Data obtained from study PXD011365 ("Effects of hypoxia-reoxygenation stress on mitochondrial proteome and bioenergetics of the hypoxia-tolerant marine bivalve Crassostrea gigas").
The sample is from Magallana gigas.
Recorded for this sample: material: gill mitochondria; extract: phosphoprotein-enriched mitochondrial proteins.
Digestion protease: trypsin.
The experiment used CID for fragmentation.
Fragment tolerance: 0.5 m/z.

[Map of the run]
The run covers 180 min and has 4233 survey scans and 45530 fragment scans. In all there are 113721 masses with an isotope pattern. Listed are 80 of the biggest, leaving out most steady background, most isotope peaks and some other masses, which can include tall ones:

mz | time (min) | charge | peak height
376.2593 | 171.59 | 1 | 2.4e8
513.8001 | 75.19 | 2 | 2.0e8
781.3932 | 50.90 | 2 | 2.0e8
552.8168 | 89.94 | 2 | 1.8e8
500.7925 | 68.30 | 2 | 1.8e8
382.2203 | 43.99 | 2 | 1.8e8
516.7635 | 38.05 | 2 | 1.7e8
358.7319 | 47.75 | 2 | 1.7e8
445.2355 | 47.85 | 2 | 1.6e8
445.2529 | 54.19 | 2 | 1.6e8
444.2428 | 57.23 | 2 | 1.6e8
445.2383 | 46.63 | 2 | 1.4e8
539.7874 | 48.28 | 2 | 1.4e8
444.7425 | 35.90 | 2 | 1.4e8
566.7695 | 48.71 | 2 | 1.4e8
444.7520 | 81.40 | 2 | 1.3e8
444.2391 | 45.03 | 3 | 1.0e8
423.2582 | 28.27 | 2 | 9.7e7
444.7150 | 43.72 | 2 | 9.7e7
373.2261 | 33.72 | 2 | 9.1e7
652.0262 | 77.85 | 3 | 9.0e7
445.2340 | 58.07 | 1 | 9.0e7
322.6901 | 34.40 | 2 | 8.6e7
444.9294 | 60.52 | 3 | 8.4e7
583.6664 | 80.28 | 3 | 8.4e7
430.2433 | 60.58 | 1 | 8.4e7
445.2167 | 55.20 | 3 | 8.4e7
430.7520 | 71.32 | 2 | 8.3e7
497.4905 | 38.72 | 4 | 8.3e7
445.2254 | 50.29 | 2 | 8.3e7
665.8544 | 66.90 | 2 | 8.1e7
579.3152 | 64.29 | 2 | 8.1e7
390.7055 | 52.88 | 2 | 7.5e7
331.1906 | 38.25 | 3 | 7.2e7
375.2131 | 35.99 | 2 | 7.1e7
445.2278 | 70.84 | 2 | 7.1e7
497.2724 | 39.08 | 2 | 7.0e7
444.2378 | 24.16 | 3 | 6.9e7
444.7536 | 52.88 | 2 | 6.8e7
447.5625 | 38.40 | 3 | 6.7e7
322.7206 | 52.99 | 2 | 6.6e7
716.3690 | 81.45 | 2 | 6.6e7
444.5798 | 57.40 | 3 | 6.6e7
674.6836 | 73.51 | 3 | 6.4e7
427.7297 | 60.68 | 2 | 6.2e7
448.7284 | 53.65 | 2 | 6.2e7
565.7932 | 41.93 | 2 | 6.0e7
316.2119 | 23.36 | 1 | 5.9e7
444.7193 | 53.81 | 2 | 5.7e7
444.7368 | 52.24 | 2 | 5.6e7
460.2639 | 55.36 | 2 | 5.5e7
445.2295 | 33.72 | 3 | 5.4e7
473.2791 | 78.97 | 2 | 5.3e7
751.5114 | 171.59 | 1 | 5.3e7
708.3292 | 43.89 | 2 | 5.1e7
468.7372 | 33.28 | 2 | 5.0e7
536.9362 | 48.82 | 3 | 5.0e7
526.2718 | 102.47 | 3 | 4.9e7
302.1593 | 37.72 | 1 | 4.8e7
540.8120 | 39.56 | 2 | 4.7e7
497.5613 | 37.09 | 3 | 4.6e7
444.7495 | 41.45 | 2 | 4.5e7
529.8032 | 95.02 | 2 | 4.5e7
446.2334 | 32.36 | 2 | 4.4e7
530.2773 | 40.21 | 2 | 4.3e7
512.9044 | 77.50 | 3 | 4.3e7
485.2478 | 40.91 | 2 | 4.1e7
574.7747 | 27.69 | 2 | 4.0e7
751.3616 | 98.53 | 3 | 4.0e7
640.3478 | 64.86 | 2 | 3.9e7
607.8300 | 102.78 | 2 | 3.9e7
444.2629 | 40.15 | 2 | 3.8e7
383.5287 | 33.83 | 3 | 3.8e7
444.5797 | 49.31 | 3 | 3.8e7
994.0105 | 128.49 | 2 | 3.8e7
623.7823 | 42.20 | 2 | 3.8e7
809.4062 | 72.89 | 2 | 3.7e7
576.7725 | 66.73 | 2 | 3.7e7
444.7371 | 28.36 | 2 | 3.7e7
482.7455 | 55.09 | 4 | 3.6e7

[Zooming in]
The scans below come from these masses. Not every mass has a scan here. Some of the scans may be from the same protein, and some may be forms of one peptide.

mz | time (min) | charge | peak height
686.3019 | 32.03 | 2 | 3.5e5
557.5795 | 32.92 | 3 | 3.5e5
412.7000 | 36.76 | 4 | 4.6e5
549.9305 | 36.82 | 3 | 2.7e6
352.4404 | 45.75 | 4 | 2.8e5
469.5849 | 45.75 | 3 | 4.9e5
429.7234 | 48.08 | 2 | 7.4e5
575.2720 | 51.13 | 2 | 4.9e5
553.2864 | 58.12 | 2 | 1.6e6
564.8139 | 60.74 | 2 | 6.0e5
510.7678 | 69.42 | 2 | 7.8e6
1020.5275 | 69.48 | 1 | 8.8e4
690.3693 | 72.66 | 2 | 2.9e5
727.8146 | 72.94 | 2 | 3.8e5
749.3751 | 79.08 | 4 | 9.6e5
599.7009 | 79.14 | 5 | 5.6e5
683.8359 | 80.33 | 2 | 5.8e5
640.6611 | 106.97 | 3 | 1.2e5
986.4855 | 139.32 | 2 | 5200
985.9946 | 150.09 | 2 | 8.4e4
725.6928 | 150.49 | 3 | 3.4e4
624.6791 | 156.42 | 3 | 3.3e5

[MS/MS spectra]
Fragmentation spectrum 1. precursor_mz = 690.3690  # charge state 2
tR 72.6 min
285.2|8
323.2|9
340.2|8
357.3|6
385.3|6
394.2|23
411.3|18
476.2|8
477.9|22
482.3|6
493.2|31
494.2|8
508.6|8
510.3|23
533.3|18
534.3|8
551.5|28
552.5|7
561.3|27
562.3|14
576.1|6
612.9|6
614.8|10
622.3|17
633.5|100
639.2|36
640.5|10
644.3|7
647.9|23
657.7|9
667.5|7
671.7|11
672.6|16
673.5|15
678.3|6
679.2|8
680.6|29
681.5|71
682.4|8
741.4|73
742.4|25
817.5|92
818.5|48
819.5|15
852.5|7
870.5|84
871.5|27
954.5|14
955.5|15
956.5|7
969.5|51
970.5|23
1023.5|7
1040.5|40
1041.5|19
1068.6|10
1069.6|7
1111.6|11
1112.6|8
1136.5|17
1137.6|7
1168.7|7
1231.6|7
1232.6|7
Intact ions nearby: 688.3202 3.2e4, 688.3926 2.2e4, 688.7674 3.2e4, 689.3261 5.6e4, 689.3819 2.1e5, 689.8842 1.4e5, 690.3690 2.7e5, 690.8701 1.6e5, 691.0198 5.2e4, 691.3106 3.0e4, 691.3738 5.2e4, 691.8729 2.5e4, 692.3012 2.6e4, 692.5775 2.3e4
Suggested sequence: NPGAAVEPLC(+71.04)LPK
Confidence: 0.70
Interpreted peaks: b4-NH3+ 323.2 | b4+ or y3-NH3+ 340.2 | y3+ 357.3 | b5-NH3+ 394.2 | b5+ 411.3 | y8-H2O++ 476.2 | a6+ 482.3 | b6-NH3+ 493.2 | b6-NH3+ isotope 494.2 | b6+ 510.3 | b7-NH3+ 622.3 | y12++ 633.5 | b7+ 639.2 | y5+ 644.3 | prec-H2O++ 681.5 | y6+ 741.4 | y6+ isotope 742.4 | y7-H2O+ 852.5 | y7+ 870.5 | y7+ isotope 871.5 | y8+ 969.5 | y8+ isotope 970.5 | b10+ 1023.5 | y9+ 1040.5 | y9+ isotope 1041.5 | y10+ 1111.6 | y10+ isotope 1112.6 | b11+ 1136.5 | b11+ isotope 1137.6 | y11+ 1168.7

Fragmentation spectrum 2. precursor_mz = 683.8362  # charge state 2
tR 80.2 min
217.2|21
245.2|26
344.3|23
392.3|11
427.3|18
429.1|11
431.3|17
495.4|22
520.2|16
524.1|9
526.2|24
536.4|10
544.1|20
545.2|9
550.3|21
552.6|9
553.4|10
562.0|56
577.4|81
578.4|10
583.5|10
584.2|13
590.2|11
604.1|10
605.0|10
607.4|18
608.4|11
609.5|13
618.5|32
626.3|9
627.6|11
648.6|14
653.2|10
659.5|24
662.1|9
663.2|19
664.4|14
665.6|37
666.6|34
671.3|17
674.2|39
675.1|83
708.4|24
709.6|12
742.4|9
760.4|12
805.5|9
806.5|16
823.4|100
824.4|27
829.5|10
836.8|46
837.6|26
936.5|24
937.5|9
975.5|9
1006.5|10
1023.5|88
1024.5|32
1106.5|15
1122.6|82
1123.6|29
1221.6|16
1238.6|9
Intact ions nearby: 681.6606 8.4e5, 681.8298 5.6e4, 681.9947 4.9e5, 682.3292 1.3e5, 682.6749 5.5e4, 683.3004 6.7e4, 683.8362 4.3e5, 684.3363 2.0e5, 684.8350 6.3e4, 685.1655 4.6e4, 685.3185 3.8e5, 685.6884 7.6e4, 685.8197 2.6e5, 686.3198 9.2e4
Suggested sequence: MIVSLDTSQMNK
Confidence: 0.99
Interpreted peaks: a2+ 217.2 | b2+ 245.2 | b3+ 344.3 | y3+ 392.3 | b4+ 431.3 | y4+ 520.2 | y10++ 562.0 | y5+ 607.4 | y11++ 618.5 | b6+ 659.5 | prec-H2O++ 675.1 | y6+ 708.4 | y6+ isotope 709.6 | b7-H2O+ 742.4 | b7+ 760.4 | y7+ 823.4 | y7+ isotope 824.4 | b8-H2O+ 829.5 | y8+ 936.5 | y8+ isotope 937.5 | b9+ 975.5 | y9-NH3+ 1006.5 | y9+ 1023.5 | y9+ isotope 1024.5 | b10+ 1106.5 | y10+ 1122.6 | y10+ isotope 1123.6

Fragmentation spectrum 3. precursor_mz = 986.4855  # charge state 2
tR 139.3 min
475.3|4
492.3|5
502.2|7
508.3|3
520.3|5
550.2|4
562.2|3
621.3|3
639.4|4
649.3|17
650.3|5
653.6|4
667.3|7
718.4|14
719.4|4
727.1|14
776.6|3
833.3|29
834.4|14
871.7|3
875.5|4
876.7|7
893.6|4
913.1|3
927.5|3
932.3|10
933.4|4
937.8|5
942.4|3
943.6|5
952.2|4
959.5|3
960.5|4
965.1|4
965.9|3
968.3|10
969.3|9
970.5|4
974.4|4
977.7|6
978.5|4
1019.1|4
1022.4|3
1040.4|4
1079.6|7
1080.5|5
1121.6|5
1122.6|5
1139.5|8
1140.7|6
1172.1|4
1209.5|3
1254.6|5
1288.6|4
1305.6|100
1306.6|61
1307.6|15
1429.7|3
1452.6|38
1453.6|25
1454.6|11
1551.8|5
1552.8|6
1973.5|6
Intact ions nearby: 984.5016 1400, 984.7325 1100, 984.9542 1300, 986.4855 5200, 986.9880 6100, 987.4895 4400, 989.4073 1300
Suggested sequence: YGSIVFPEFVN(+0.98)GVNC(+57.02)LR
Confidence: 0.99
Interpreted peaks: a5+ 492.3 | b5-H2O+ 502.2 | b5+ 520.3 | y4+ 562.2 | a6+ 639.4 | b6-H2O+ 649.3 | b6-H2O+ isotope 650.3 | b6+ 667.3 | y6+ 718.4 | y6+ isotope 719.4 | y12++ 727.1 | y7+ 833.3 | y7+ isotope 834.4 | b8-H2O+ 875.5 | b8+ 893.6 | y8+ 932.3 | y8+ isotope 933.4 | b9-H2O+ 1022.4 | b9+ 1040.4 | y9+ 1079.6 | y9+ isotope 1080.5 | b10-H2O+ 1121.6 | b10+ 1139.5 | b11+ 1254.6 | y11-NH3+ 1288.6 | y11+ 1305.6 | y11+ isotope 1306.6 | y12+ 1452.6 | y12+ isotope 1453.6 | y13+ 1551.8

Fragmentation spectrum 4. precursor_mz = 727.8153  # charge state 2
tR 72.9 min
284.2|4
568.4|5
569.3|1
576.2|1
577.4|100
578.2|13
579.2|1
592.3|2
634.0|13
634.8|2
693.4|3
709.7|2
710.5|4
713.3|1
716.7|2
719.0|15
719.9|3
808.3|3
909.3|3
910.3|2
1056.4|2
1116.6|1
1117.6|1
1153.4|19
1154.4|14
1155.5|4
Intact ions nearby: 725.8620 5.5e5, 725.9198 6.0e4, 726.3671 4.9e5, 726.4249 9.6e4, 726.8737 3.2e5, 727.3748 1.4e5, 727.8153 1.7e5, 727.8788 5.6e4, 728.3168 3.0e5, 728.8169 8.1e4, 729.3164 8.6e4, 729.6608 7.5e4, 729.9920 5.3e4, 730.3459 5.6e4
Suggested sequence: TSIPFTDDC(+57.02)QDR
Confidence: 0.99
Interpreted peaks: b3-H2O+ 284.2 | y9-H2O++ 568.4 | y9++ 577.4 | y4+ 578.2 | y4+ isotope 579.2 | y10++ 634.0 | y5+ 693.4 | prec-H2O++ 719.0 | y6+ 808.3 | y7+ 909.3 | y7+ isotope 910.3 | y8+ 1056.4 | y9+ 1153.4 | y9+ isotope 1154.4

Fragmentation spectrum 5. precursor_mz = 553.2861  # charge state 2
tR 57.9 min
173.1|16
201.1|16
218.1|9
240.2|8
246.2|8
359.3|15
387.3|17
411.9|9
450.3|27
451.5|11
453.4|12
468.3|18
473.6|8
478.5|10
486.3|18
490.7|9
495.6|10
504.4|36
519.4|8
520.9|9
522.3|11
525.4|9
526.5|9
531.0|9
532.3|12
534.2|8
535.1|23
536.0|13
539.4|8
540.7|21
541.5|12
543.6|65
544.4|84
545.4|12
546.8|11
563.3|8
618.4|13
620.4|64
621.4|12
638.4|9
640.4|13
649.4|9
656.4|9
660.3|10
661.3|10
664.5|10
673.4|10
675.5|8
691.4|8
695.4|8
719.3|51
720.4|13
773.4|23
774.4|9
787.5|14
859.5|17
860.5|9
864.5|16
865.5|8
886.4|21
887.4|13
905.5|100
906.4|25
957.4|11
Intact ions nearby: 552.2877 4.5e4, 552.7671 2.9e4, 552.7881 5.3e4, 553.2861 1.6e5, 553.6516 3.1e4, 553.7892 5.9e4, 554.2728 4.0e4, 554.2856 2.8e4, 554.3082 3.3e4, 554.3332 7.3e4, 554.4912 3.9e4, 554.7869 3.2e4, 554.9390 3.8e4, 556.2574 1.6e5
Suggested sequence: TVGEVGLGSMR
Confidence: 0.99
Interpreted peaks: a2+ 173.1 | b2+ 201.1 | b3-H2O+ 240.2 | a4+ 359.3 | b4+ 387.3 | y4+ 450.3 | y4+ isotope 451.5 | y9++ 453.4 | b5-H2O+ 468.3 | b5+ 486.3 | b6-H2O+ 525.4 | prec-H2O++ 544.4 | y5+ 563.3 | y6+ 620.4 | y6+ isotope 621.4 | b7-H2O+ 638.4 | b7+ 656.4 | b8-H2O+ 695.4 | y7+ 719.3 | y7+ isotope 720.4 | y9+ 905.5 | y9+ isotope 906.4

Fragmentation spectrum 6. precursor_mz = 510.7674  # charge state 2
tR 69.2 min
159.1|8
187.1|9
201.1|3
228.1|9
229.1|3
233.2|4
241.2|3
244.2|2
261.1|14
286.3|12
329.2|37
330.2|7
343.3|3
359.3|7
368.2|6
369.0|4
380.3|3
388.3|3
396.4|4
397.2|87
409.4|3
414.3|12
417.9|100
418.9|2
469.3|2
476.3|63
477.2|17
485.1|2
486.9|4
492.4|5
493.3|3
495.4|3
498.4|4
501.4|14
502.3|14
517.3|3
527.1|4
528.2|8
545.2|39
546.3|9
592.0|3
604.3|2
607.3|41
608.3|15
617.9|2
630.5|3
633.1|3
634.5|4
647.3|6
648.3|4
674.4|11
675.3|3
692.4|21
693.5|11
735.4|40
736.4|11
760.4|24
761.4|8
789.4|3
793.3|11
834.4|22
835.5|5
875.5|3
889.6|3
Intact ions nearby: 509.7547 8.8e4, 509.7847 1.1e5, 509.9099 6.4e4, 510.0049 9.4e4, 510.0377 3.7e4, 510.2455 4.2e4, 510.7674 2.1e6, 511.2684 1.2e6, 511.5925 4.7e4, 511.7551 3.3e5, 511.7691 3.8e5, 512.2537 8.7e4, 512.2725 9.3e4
Suggested sequence: SVVQMFPGR
Confidence: 0.99
Interpreted peaks: a2+ 159.1 | b2+ 187.1 | b3+ 286.3 | y3+ 329.2 | y6++ 368.2 | b4-NH3+ 397.2 | b4+ 414.3 | y7++ 417.9 | y4+ 476.3 | y4+ isotope 477.2 | a5+ 517.3 | b5-NH3+ 528.2 | b5+ 545.2 | b5+ isotope 546.3 | y5+ 607.3 | y5+ isotope 608.3 | b6-H2O+ 674.4 | b6+ 692.4 | b6+ isotope 693.5 | y6+ 735.4 | y6+ isotope 736.4 | b7+ 789.4 | y7+ 834.4 | y7+ isotope 835.5

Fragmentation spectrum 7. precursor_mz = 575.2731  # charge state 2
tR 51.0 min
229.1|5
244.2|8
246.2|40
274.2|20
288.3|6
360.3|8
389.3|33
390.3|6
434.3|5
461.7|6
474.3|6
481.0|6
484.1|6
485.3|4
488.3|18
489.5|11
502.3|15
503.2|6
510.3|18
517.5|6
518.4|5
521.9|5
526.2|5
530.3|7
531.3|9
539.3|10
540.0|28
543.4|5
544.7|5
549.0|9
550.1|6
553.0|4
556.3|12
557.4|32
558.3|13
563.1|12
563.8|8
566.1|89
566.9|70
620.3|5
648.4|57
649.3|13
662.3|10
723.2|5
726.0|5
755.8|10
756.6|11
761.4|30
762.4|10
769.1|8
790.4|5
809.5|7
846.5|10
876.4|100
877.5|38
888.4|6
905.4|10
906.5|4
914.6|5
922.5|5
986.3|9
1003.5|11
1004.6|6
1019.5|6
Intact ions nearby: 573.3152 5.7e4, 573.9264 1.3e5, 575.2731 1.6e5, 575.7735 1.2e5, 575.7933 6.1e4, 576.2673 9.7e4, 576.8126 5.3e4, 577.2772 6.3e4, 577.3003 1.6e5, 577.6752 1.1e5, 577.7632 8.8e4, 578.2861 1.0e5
Suggested sequence: C(+57.02)LDLC(+57.02)QNVK
Confidence: 0.99
Interpreted peaks: y2-NH3+ 229.1 | y2+ or a2+ 246.2 | b2+ 274.2 | y3+ 360.3 | b3+ 389.3 | b3+ isotope 390.3 | y4+ 488.3 | b4+ 502.3 | b4+ isotope 503.2 | prec-H2O++ 566.1 | y5+ 648.4 | y5+ isotope 649.3 | b5+ 662.3 | y6+ 761.4 | y6+ isotope 762.4 | b6+ 790.4 | y7+ 876.4 | y7+ isotope 877.5 | b8+ 1003.5 | b8+ isotope 1004.6

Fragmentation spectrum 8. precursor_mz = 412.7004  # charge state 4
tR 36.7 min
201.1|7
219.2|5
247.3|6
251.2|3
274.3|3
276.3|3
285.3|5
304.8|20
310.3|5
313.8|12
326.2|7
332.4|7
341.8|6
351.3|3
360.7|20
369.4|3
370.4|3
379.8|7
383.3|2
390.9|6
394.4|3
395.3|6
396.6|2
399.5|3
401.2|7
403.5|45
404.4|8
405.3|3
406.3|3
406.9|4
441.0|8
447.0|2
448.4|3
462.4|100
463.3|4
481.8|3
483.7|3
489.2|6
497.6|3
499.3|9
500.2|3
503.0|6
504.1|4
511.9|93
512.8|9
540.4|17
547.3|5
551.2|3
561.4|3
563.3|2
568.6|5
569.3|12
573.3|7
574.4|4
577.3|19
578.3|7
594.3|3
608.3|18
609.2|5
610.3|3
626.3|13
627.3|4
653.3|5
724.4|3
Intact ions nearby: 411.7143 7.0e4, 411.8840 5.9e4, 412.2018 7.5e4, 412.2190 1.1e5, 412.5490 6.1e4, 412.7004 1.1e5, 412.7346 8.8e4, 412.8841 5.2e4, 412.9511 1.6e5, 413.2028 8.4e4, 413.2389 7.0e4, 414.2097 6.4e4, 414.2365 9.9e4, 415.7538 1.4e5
Suggested sequence: HELVHSGYVGGSDYK
Confidence: 0.98
Interpreted peaks: y6++ 313.8 | b10+++ 360.7 | b8++ 462.4 | b9++ or y4+ 511.9 | b10++ 540.4 | y5+ 569.3 | y6-H2O+ 608.3 | y6-H2O+ isotope 609.2 | y6+ 626.3 | y6+ isotope 627.3

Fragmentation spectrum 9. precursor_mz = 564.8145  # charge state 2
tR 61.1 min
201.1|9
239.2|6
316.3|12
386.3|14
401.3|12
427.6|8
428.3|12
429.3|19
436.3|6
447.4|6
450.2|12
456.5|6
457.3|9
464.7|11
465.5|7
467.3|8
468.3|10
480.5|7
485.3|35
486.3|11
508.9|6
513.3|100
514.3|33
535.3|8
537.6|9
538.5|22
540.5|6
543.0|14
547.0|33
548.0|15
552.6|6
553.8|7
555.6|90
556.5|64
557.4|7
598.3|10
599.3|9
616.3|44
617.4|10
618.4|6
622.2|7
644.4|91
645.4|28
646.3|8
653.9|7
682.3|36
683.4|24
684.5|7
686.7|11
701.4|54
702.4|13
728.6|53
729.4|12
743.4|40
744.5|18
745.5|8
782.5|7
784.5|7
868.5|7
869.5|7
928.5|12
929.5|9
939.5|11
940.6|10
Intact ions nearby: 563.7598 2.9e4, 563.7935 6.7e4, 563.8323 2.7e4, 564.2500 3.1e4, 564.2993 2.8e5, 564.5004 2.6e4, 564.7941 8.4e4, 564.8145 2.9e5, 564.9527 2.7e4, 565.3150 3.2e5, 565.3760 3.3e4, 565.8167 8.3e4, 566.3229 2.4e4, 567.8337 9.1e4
Suggested sequence: LSGQVMPQLR
Confidence: 0.99
Interpreted peaks: b2+ 201.1 | b4+ 386.3 | y7++ 436.3 | a5+ 457.3 | y8++ 464.7 | b5-H2O+ 467.3 | b5-NH3+ 468.3 | b5+ 485.3 | b5+ isotope 486.3 | y4+ 513.3 | y4+ isotope 514.3 | prec-H2O++ 555.6 | b6-H2O+ 598.3 | b6+ 616.3 | b6+ isotope 617.4 | y5+ 644.4 | y5+ isotope 645.4 | y6+ 743.4 | y6+ isotope 744.5 | y8+ 928.5 | y8+ isotope 929.5

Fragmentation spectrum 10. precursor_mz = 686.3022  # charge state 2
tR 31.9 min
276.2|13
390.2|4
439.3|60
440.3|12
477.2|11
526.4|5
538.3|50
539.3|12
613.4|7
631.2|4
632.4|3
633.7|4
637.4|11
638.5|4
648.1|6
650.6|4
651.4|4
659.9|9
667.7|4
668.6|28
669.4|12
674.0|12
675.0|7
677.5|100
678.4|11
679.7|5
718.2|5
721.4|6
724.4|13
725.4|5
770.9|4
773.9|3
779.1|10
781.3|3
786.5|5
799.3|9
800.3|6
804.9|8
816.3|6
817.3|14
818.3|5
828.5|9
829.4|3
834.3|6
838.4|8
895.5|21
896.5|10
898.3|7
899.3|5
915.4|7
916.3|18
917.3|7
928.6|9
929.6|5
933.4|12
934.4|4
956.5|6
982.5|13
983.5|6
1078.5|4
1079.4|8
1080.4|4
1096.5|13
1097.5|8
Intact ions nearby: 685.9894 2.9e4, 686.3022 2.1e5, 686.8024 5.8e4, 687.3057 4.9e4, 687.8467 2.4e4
Suggested sequence: C(+57.02)DNSGNSVVYTR
Confidence: 0.99
Interpreted peaks: y2+ or b2+ 276.2 | b3+ 390.2 | y3+ 439.3 | y3+ isotope 440.3 | b4+ 477.2 | y4+ 538.3 | y4+ isotope 539.3 | b6-NH3+ 631.2 | y5+ 637.4 | y5+ isotope 638.5 | b6+ 648.1 | prec-H2O++ 677.5 | b7-NH3+ 718.2 | y6+ 724.4 | y6+ isotope 725.4 | b8-H2O+ 816.3 | b8-NH3+ 817.3 | b8-NH3+ isotope 818.3 | b8+ 834.3 | y7+ 838.4 | y8+ 895.5 | y8+ isotope 896.5 | b9-H2O+ 915.4 | b9-NH3+ 916.3 | b9-NH3+ isotope 917.3 | b9+ 933.4 | b9+ isotope 934.4 | y9+ 982.5 | y9+ isotope 983.5 | b10-NH3+ 1079.4 | b10-NH3+ isotope 1080.4 | y10+ 1096.5 | y10+ isotope 1097.5

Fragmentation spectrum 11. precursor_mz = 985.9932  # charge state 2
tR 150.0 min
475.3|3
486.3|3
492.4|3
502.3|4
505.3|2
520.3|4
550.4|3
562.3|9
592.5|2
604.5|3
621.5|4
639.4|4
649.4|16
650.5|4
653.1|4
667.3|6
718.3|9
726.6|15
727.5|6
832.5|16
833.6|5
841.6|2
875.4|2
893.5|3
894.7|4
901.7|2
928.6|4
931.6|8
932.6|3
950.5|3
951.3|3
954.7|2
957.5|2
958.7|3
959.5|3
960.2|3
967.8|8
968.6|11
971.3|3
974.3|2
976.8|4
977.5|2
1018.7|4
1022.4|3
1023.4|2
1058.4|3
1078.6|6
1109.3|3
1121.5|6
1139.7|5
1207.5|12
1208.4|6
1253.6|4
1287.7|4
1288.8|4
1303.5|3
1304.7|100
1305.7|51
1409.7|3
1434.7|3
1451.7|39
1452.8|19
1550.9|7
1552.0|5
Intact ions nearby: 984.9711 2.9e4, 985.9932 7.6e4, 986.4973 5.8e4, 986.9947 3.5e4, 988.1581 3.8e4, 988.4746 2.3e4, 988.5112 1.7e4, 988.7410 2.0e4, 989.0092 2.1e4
Compared with scan 3, the neutral mass is about 0.98 Da lighter. The peaks in common include scan 3's b5+, b6+, b8+, b10+, y4+, y6+ and y12++.
Suggested sequence: YGSIVFPEFVNGVNC(+57.02)LR
Confidence: 0.99
Interpreted peaks: a5+ 492.4 | b5-H2O+ 502.3 | b5+ 520.3 | y4+ 562.3 | y10++ 604.5 | a6+ 639.4 | b6-H2O+ 649.4 | b6-H2O+ isotope 650.5 | b6+ 667.3 | y6+ 718.3 | y12++ 726.6 | y7+ 832.5 | y7+ isotope 833.6 | b8-H2O+ 875.4 | b8+ 893.5 | y8+ 931.6 | y8+ isotope 932.6 | y9+ 1078.6 | b10+ 1139.7 | y10+ 1207.5 | y10+ isotope 1208.4 | b11+ 1253.6 | y11-NH3+ 1287.7 | y11-NH3+ isotope 1288.8 | y11+ 1304.7 | y11+ isotope 1305.7 | b13+ 1409.7 | y12-NH3+ 1434.7 | y12+ 1451.7 | y12+ isotope 1452.8 | y13+ 1550.9 | y13+ isotope 1552.0

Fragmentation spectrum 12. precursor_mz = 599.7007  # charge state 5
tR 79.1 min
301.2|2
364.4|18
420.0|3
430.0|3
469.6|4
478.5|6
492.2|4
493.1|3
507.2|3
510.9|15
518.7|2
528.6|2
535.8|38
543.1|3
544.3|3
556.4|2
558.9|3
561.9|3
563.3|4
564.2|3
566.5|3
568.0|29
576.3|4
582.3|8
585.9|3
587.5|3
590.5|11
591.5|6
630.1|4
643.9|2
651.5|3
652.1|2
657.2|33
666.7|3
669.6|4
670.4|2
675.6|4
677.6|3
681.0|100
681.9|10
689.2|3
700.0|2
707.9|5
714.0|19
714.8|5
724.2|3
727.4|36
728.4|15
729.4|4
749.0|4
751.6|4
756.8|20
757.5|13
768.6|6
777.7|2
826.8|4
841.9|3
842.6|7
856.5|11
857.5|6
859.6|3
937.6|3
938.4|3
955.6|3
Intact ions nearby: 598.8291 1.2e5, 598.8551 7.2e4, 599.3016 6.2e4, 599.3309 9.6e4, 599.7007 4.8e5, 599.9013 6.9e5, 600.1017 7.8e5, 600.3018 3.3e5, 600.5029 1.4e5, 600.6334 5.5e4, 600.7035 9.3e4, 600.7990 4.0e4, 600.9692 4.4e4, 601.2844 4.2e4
Suggested sequence: HELVHSGYVGGSDYKNPGAAVEPLC(+57.02)LPK
Confidence: 0.90
Interpreted peaks: y6++ 364.4 | b19+++ 657.2 | b20+++ 681.0 | b21+++ 714.0 | y6+ 727.4 | y6+ isotope 728.4 | b22+++ 756.8 | y7+ 856.5 | y7+ isotope 857.5 | y8+ 955.6

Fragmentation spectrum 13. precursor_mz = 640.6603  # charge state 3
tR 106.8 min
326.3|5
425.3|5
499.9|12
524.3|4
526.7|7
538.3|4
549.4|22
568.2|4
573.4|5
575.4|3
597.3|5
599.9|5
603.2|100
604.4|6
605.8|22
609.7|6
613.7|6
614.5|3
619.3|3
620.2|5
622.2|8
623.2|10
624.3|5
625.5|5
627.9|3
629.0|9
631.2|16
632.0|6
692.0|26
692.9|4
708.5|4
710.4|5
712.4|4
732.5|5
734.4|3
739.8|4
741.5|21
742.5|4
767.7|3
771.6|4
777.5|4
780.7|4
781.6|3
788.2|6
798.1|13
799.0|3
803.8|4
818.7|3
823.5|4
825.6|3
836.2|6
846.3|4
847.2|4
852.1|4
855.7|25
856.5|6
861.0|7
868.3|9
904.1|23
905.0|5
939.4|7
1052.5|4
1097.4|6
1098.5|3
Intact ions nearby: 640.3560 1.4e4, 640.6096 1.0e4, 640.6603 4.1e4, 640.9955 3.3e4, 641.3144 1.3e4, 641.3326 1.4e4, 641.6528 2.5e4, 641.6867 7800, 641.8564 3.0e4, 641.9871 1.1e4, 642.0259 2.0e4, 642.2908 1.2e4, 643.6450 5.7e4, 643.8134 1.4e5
Suggested sequence: IPDLVVWPQC(+57.02)HDDVVK
Confidence: 0.99
Interpreted peaks: b3+ 326.3 | b5+ 538.3 | y9++ 549.4 | y5+ 575.4 | y15+++ 603.2 | y11++ 692.0 | y6+ 712.4 | y12++ 741.5 | y13++ 798.1 | b7+ 823.5 | y14++ 855.7 | y15++ 904.1 | y9+ 1097.4 | y9+ isotope 1098.5

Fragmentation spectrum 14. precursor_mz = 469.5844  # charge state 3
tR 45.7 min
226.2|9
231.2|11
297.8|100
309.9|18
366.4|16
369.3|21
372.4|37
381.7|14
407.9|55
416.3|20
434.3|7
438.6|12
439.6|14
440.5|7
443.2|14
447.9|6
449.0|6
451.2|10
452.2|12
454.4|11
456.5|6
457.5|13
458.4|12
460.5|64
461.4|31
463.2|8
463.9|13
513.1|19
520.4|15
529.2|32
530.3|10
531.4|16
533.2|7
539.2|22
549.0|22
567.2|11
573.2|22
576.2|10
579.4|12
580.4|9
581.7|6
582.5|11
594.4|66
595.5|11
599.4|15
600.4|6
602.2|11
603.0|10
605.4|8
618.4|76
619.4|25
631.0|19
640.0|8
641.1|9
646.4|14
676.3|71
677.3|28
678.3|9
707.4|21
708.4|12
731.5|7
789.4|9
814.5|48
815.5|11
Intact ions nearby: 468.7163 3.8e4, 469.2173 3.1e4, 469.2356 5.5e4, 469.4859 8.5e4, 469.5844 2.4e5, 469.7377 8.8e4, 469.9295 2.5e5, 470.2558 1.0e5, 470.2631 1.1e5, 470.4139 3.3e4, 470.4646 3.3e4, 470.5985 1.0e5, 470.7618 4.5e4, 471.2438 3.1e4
Suggested sequence: RNEEFISDLRK
Confidence: 0.99
Interpreted peaks: y5++ 309.9 | y6++ 366.4 | a3+ 372.4 | y3+ 416.3 | prec-H2O+++ 463.9 | b4+ 529.2 | b4+ isotope 530.3 | y4+ 531.4 | y5+ 618.4 | y5+ isotope 619.4 | b10++ 631.0 | b5+ 676.3 | b5+ isotope 677.3 | y6+ 731.5 | b6+ 789.4

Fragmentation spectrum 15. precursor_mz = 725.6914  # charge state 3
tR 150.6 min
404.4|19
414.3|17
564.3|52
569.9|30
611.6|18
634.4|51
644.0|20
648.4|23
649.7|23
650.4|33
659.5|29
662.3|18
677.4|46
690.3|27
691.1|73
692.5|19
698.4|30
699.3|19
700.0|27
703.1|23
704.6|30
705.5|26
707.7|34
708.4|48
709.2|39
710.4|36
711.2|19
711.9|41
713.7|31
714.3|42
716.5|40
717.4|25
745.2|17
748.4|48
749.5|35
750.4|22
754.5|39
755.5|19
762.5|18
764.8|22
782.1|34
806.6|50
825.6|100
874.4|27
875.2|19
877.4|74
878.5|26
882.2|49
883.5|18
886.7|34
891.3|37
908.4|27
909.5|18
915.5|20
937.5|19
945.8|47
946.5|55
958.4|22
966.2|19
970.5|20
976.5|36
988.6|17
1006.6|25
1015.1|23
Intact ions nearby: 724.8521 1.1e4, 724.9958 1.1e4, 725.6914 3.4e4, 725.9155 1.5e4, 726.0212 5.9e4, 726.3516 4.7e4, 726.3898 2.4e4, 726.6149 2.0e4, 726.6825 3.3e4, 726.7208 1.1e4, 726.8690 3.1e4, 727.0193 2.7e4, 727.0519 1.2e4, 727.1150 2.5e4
Suggested sequence: ANQNGYLFYQVEAIC(+57.02)GSLK
Confidence: 0.99
Interpreted peaks: y4+ 404.4 | y5+ 564.3 | y11++ 634.4 | b6+ 648.4 | y6+ 677.4 | b12++ 714.3 | y7+ 748.4 | b14++ 806.6 | y15++ 874.4 | y8+ 877.4 | y8+ isotope 878.5 | b15++ 886.7 | b8+ 908.4 | b8+ isotope 909.5 | b17++ 958.4 | y9+ 976.5 | b18++ 1015.1

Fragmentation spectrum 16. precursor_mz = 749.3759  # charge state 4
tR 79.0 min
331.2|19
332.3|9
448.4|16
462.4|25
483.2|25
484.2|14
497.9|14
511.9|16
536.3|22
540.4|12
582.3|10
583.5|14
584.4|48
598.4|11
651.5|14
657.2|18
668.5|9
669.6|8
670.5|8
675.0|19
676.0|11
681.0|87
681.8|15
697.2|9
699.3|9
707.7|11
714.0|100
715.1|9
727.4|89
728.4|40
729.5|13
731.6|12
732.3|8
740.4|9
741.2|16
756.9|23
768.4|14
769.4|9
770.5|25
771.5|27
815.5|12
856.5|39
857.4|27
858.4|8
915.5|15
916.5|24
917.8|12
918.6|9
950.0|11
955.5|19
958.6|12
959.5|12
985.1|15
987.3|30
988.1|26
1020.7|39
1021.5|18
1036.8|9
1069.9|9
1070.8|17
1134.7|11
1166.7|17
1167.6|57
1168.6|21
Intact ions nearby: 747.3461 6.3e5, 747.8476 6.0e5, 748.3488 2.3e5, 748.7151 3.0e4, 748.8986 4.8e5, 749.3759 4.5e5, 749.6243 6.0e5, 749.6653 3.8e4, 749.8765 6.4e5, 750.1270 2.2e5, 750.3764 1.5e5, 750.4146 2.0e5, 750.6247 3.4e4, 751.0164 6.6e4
Same neutral mass as scan 12, at another charge and at about the same time. Shared peaks include scan 12's b20+++, b21+++, y6+, y7+ and y8+.
Suggested sequence: HELVHSGYVGGSDYKNPGAAVEPLC(+57.02)LPK
Confidence: 0.90
Interpreted peaks: b8++ 462.4 | b9++ 511.9 | b10++ 540.4 | b5-H2O+ 598.4 | b20+++ 681.0 | b21+++ 714.0 | y6+ 727.4 | y6+ isotope 728.4 | b15++ 815.5 | y7+ 856.5 | y7+ isotope 857.4 | y8+ 955.5 | y18++ 958.6 | b19++ 985.1 | y19++ 987.3 | b20++ 1020.7 | y20++ 1036.8 | b22++ 1134.7

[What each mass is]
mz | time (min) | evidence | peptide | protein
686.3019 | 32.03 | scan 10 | C(+57.02)DNSGNSVVYTR | Short-chain collagen C4 (A0A8W8IGW0)
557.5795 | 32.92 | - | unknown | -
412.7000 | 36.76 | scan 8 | HELVHSGYVGGSDYK | Short-chain collagen C4 (A0A8W8IGW0)
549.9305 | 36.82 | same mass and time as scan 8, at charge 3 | HELVHSGYVGGSDYK | Short-chain collagen C4 (A0A8W8IGW0)
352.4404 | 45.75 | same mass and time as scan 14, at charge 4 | RNEEFISDLRK | Alkylglycerone-phosphate synthase (K1QVW3)
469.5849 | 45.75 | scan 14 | RNEEFISDLRK | Alkylglycerone-phosphate synthase (K1QVW3)
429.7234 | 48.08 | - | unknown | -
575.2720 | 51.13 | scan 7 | C(+57.02)LDLC(+57.02)QNVK | Alkylglycerone-phosphate synthase (K1QVW3)
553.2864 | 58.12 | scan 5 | TVGEVGLGSMR | Alkylglycerone-phosphate synthase (K1QVW3)
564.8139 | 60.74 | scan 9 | LSGQVMPQLR | Alkylglycerone-phosphate synthase (K1QVW3)
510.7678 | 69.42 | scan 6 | SVVQMFPGR | Short-chain collagen C4 (A0A8W8IGW0)
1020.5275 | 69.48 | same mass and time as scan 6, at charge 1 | SVVQMFPGR | Short-chain collagen C4 (A0A8W8IGW0)
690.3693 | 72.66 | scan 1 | NPGAAVEPLC(+71.04)LPK (uncertain) | Short-chain collagen C4 (A0A8W8IGW0), if the peptide is right
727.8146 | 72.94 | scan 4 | TSIPFTDDC(+57.02)QDR | Alkylglycerone-phosphate synthase (K1QVW3)
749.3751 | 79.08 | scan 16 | HELVHSGYVGGSDYKNPGAAVEPLC(+57.02)LPK | Short-chain collagen C4 (A0A8W8IGW0)
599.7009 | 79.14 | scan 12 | HELVHSGYVGGSDYKNPGAAVEPLC(+57.02)LPK | Short-chain collagen C4 (A0A8W8IGW0)
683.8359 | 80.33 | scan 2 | MIVSLDTSQMNK | Alkylglycerone-phosphate synthase (K1QVW3)
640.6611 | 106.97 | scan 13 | IPDLVVWPQC(+57.02)HDDVVK | Alkylglycerone-phosphate synthase (K1QVW3)
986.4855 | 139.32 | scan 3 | YGSIVFPEFVN(+0.98)GVNC(+57.02)LR | Alkylglycerone-phosphate synthase (K1QVW3)
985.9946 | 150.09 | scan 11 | YGSIVFPEFVNGVNC(+57.02)LR | Alkylglycerone-phosphate synthase (K1QVW3)
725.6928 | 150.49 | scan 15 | ANQNGYLFYQVEAIC(+57.02)GSLK | Short-chain collagen C4 (A0A8W8IGW0)
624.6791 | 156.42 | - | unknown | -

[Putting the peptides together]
- Scans 2, 3, 4, 5, 7, 9, 11, 13 and 14: 8 peptides of Alkylglycerone-phosphate synthase (CGI_10012466, K1QVW3, Magallana gigas). These scans cover residues 76-85, 116-138, 161-176, 210-221, 346-362, 493-501 and 586-596 of its 620 residues.
- Scans 6, 8, 10, 12, 15 and 16: 5 peptides of Short-chain collagen C4 (A0A8W8IGW0, Magallana gigas). These scans cover residues 26-37, 47-74, 125-133 and 176-194 of its 211 residues. Scan 1 may belong here too.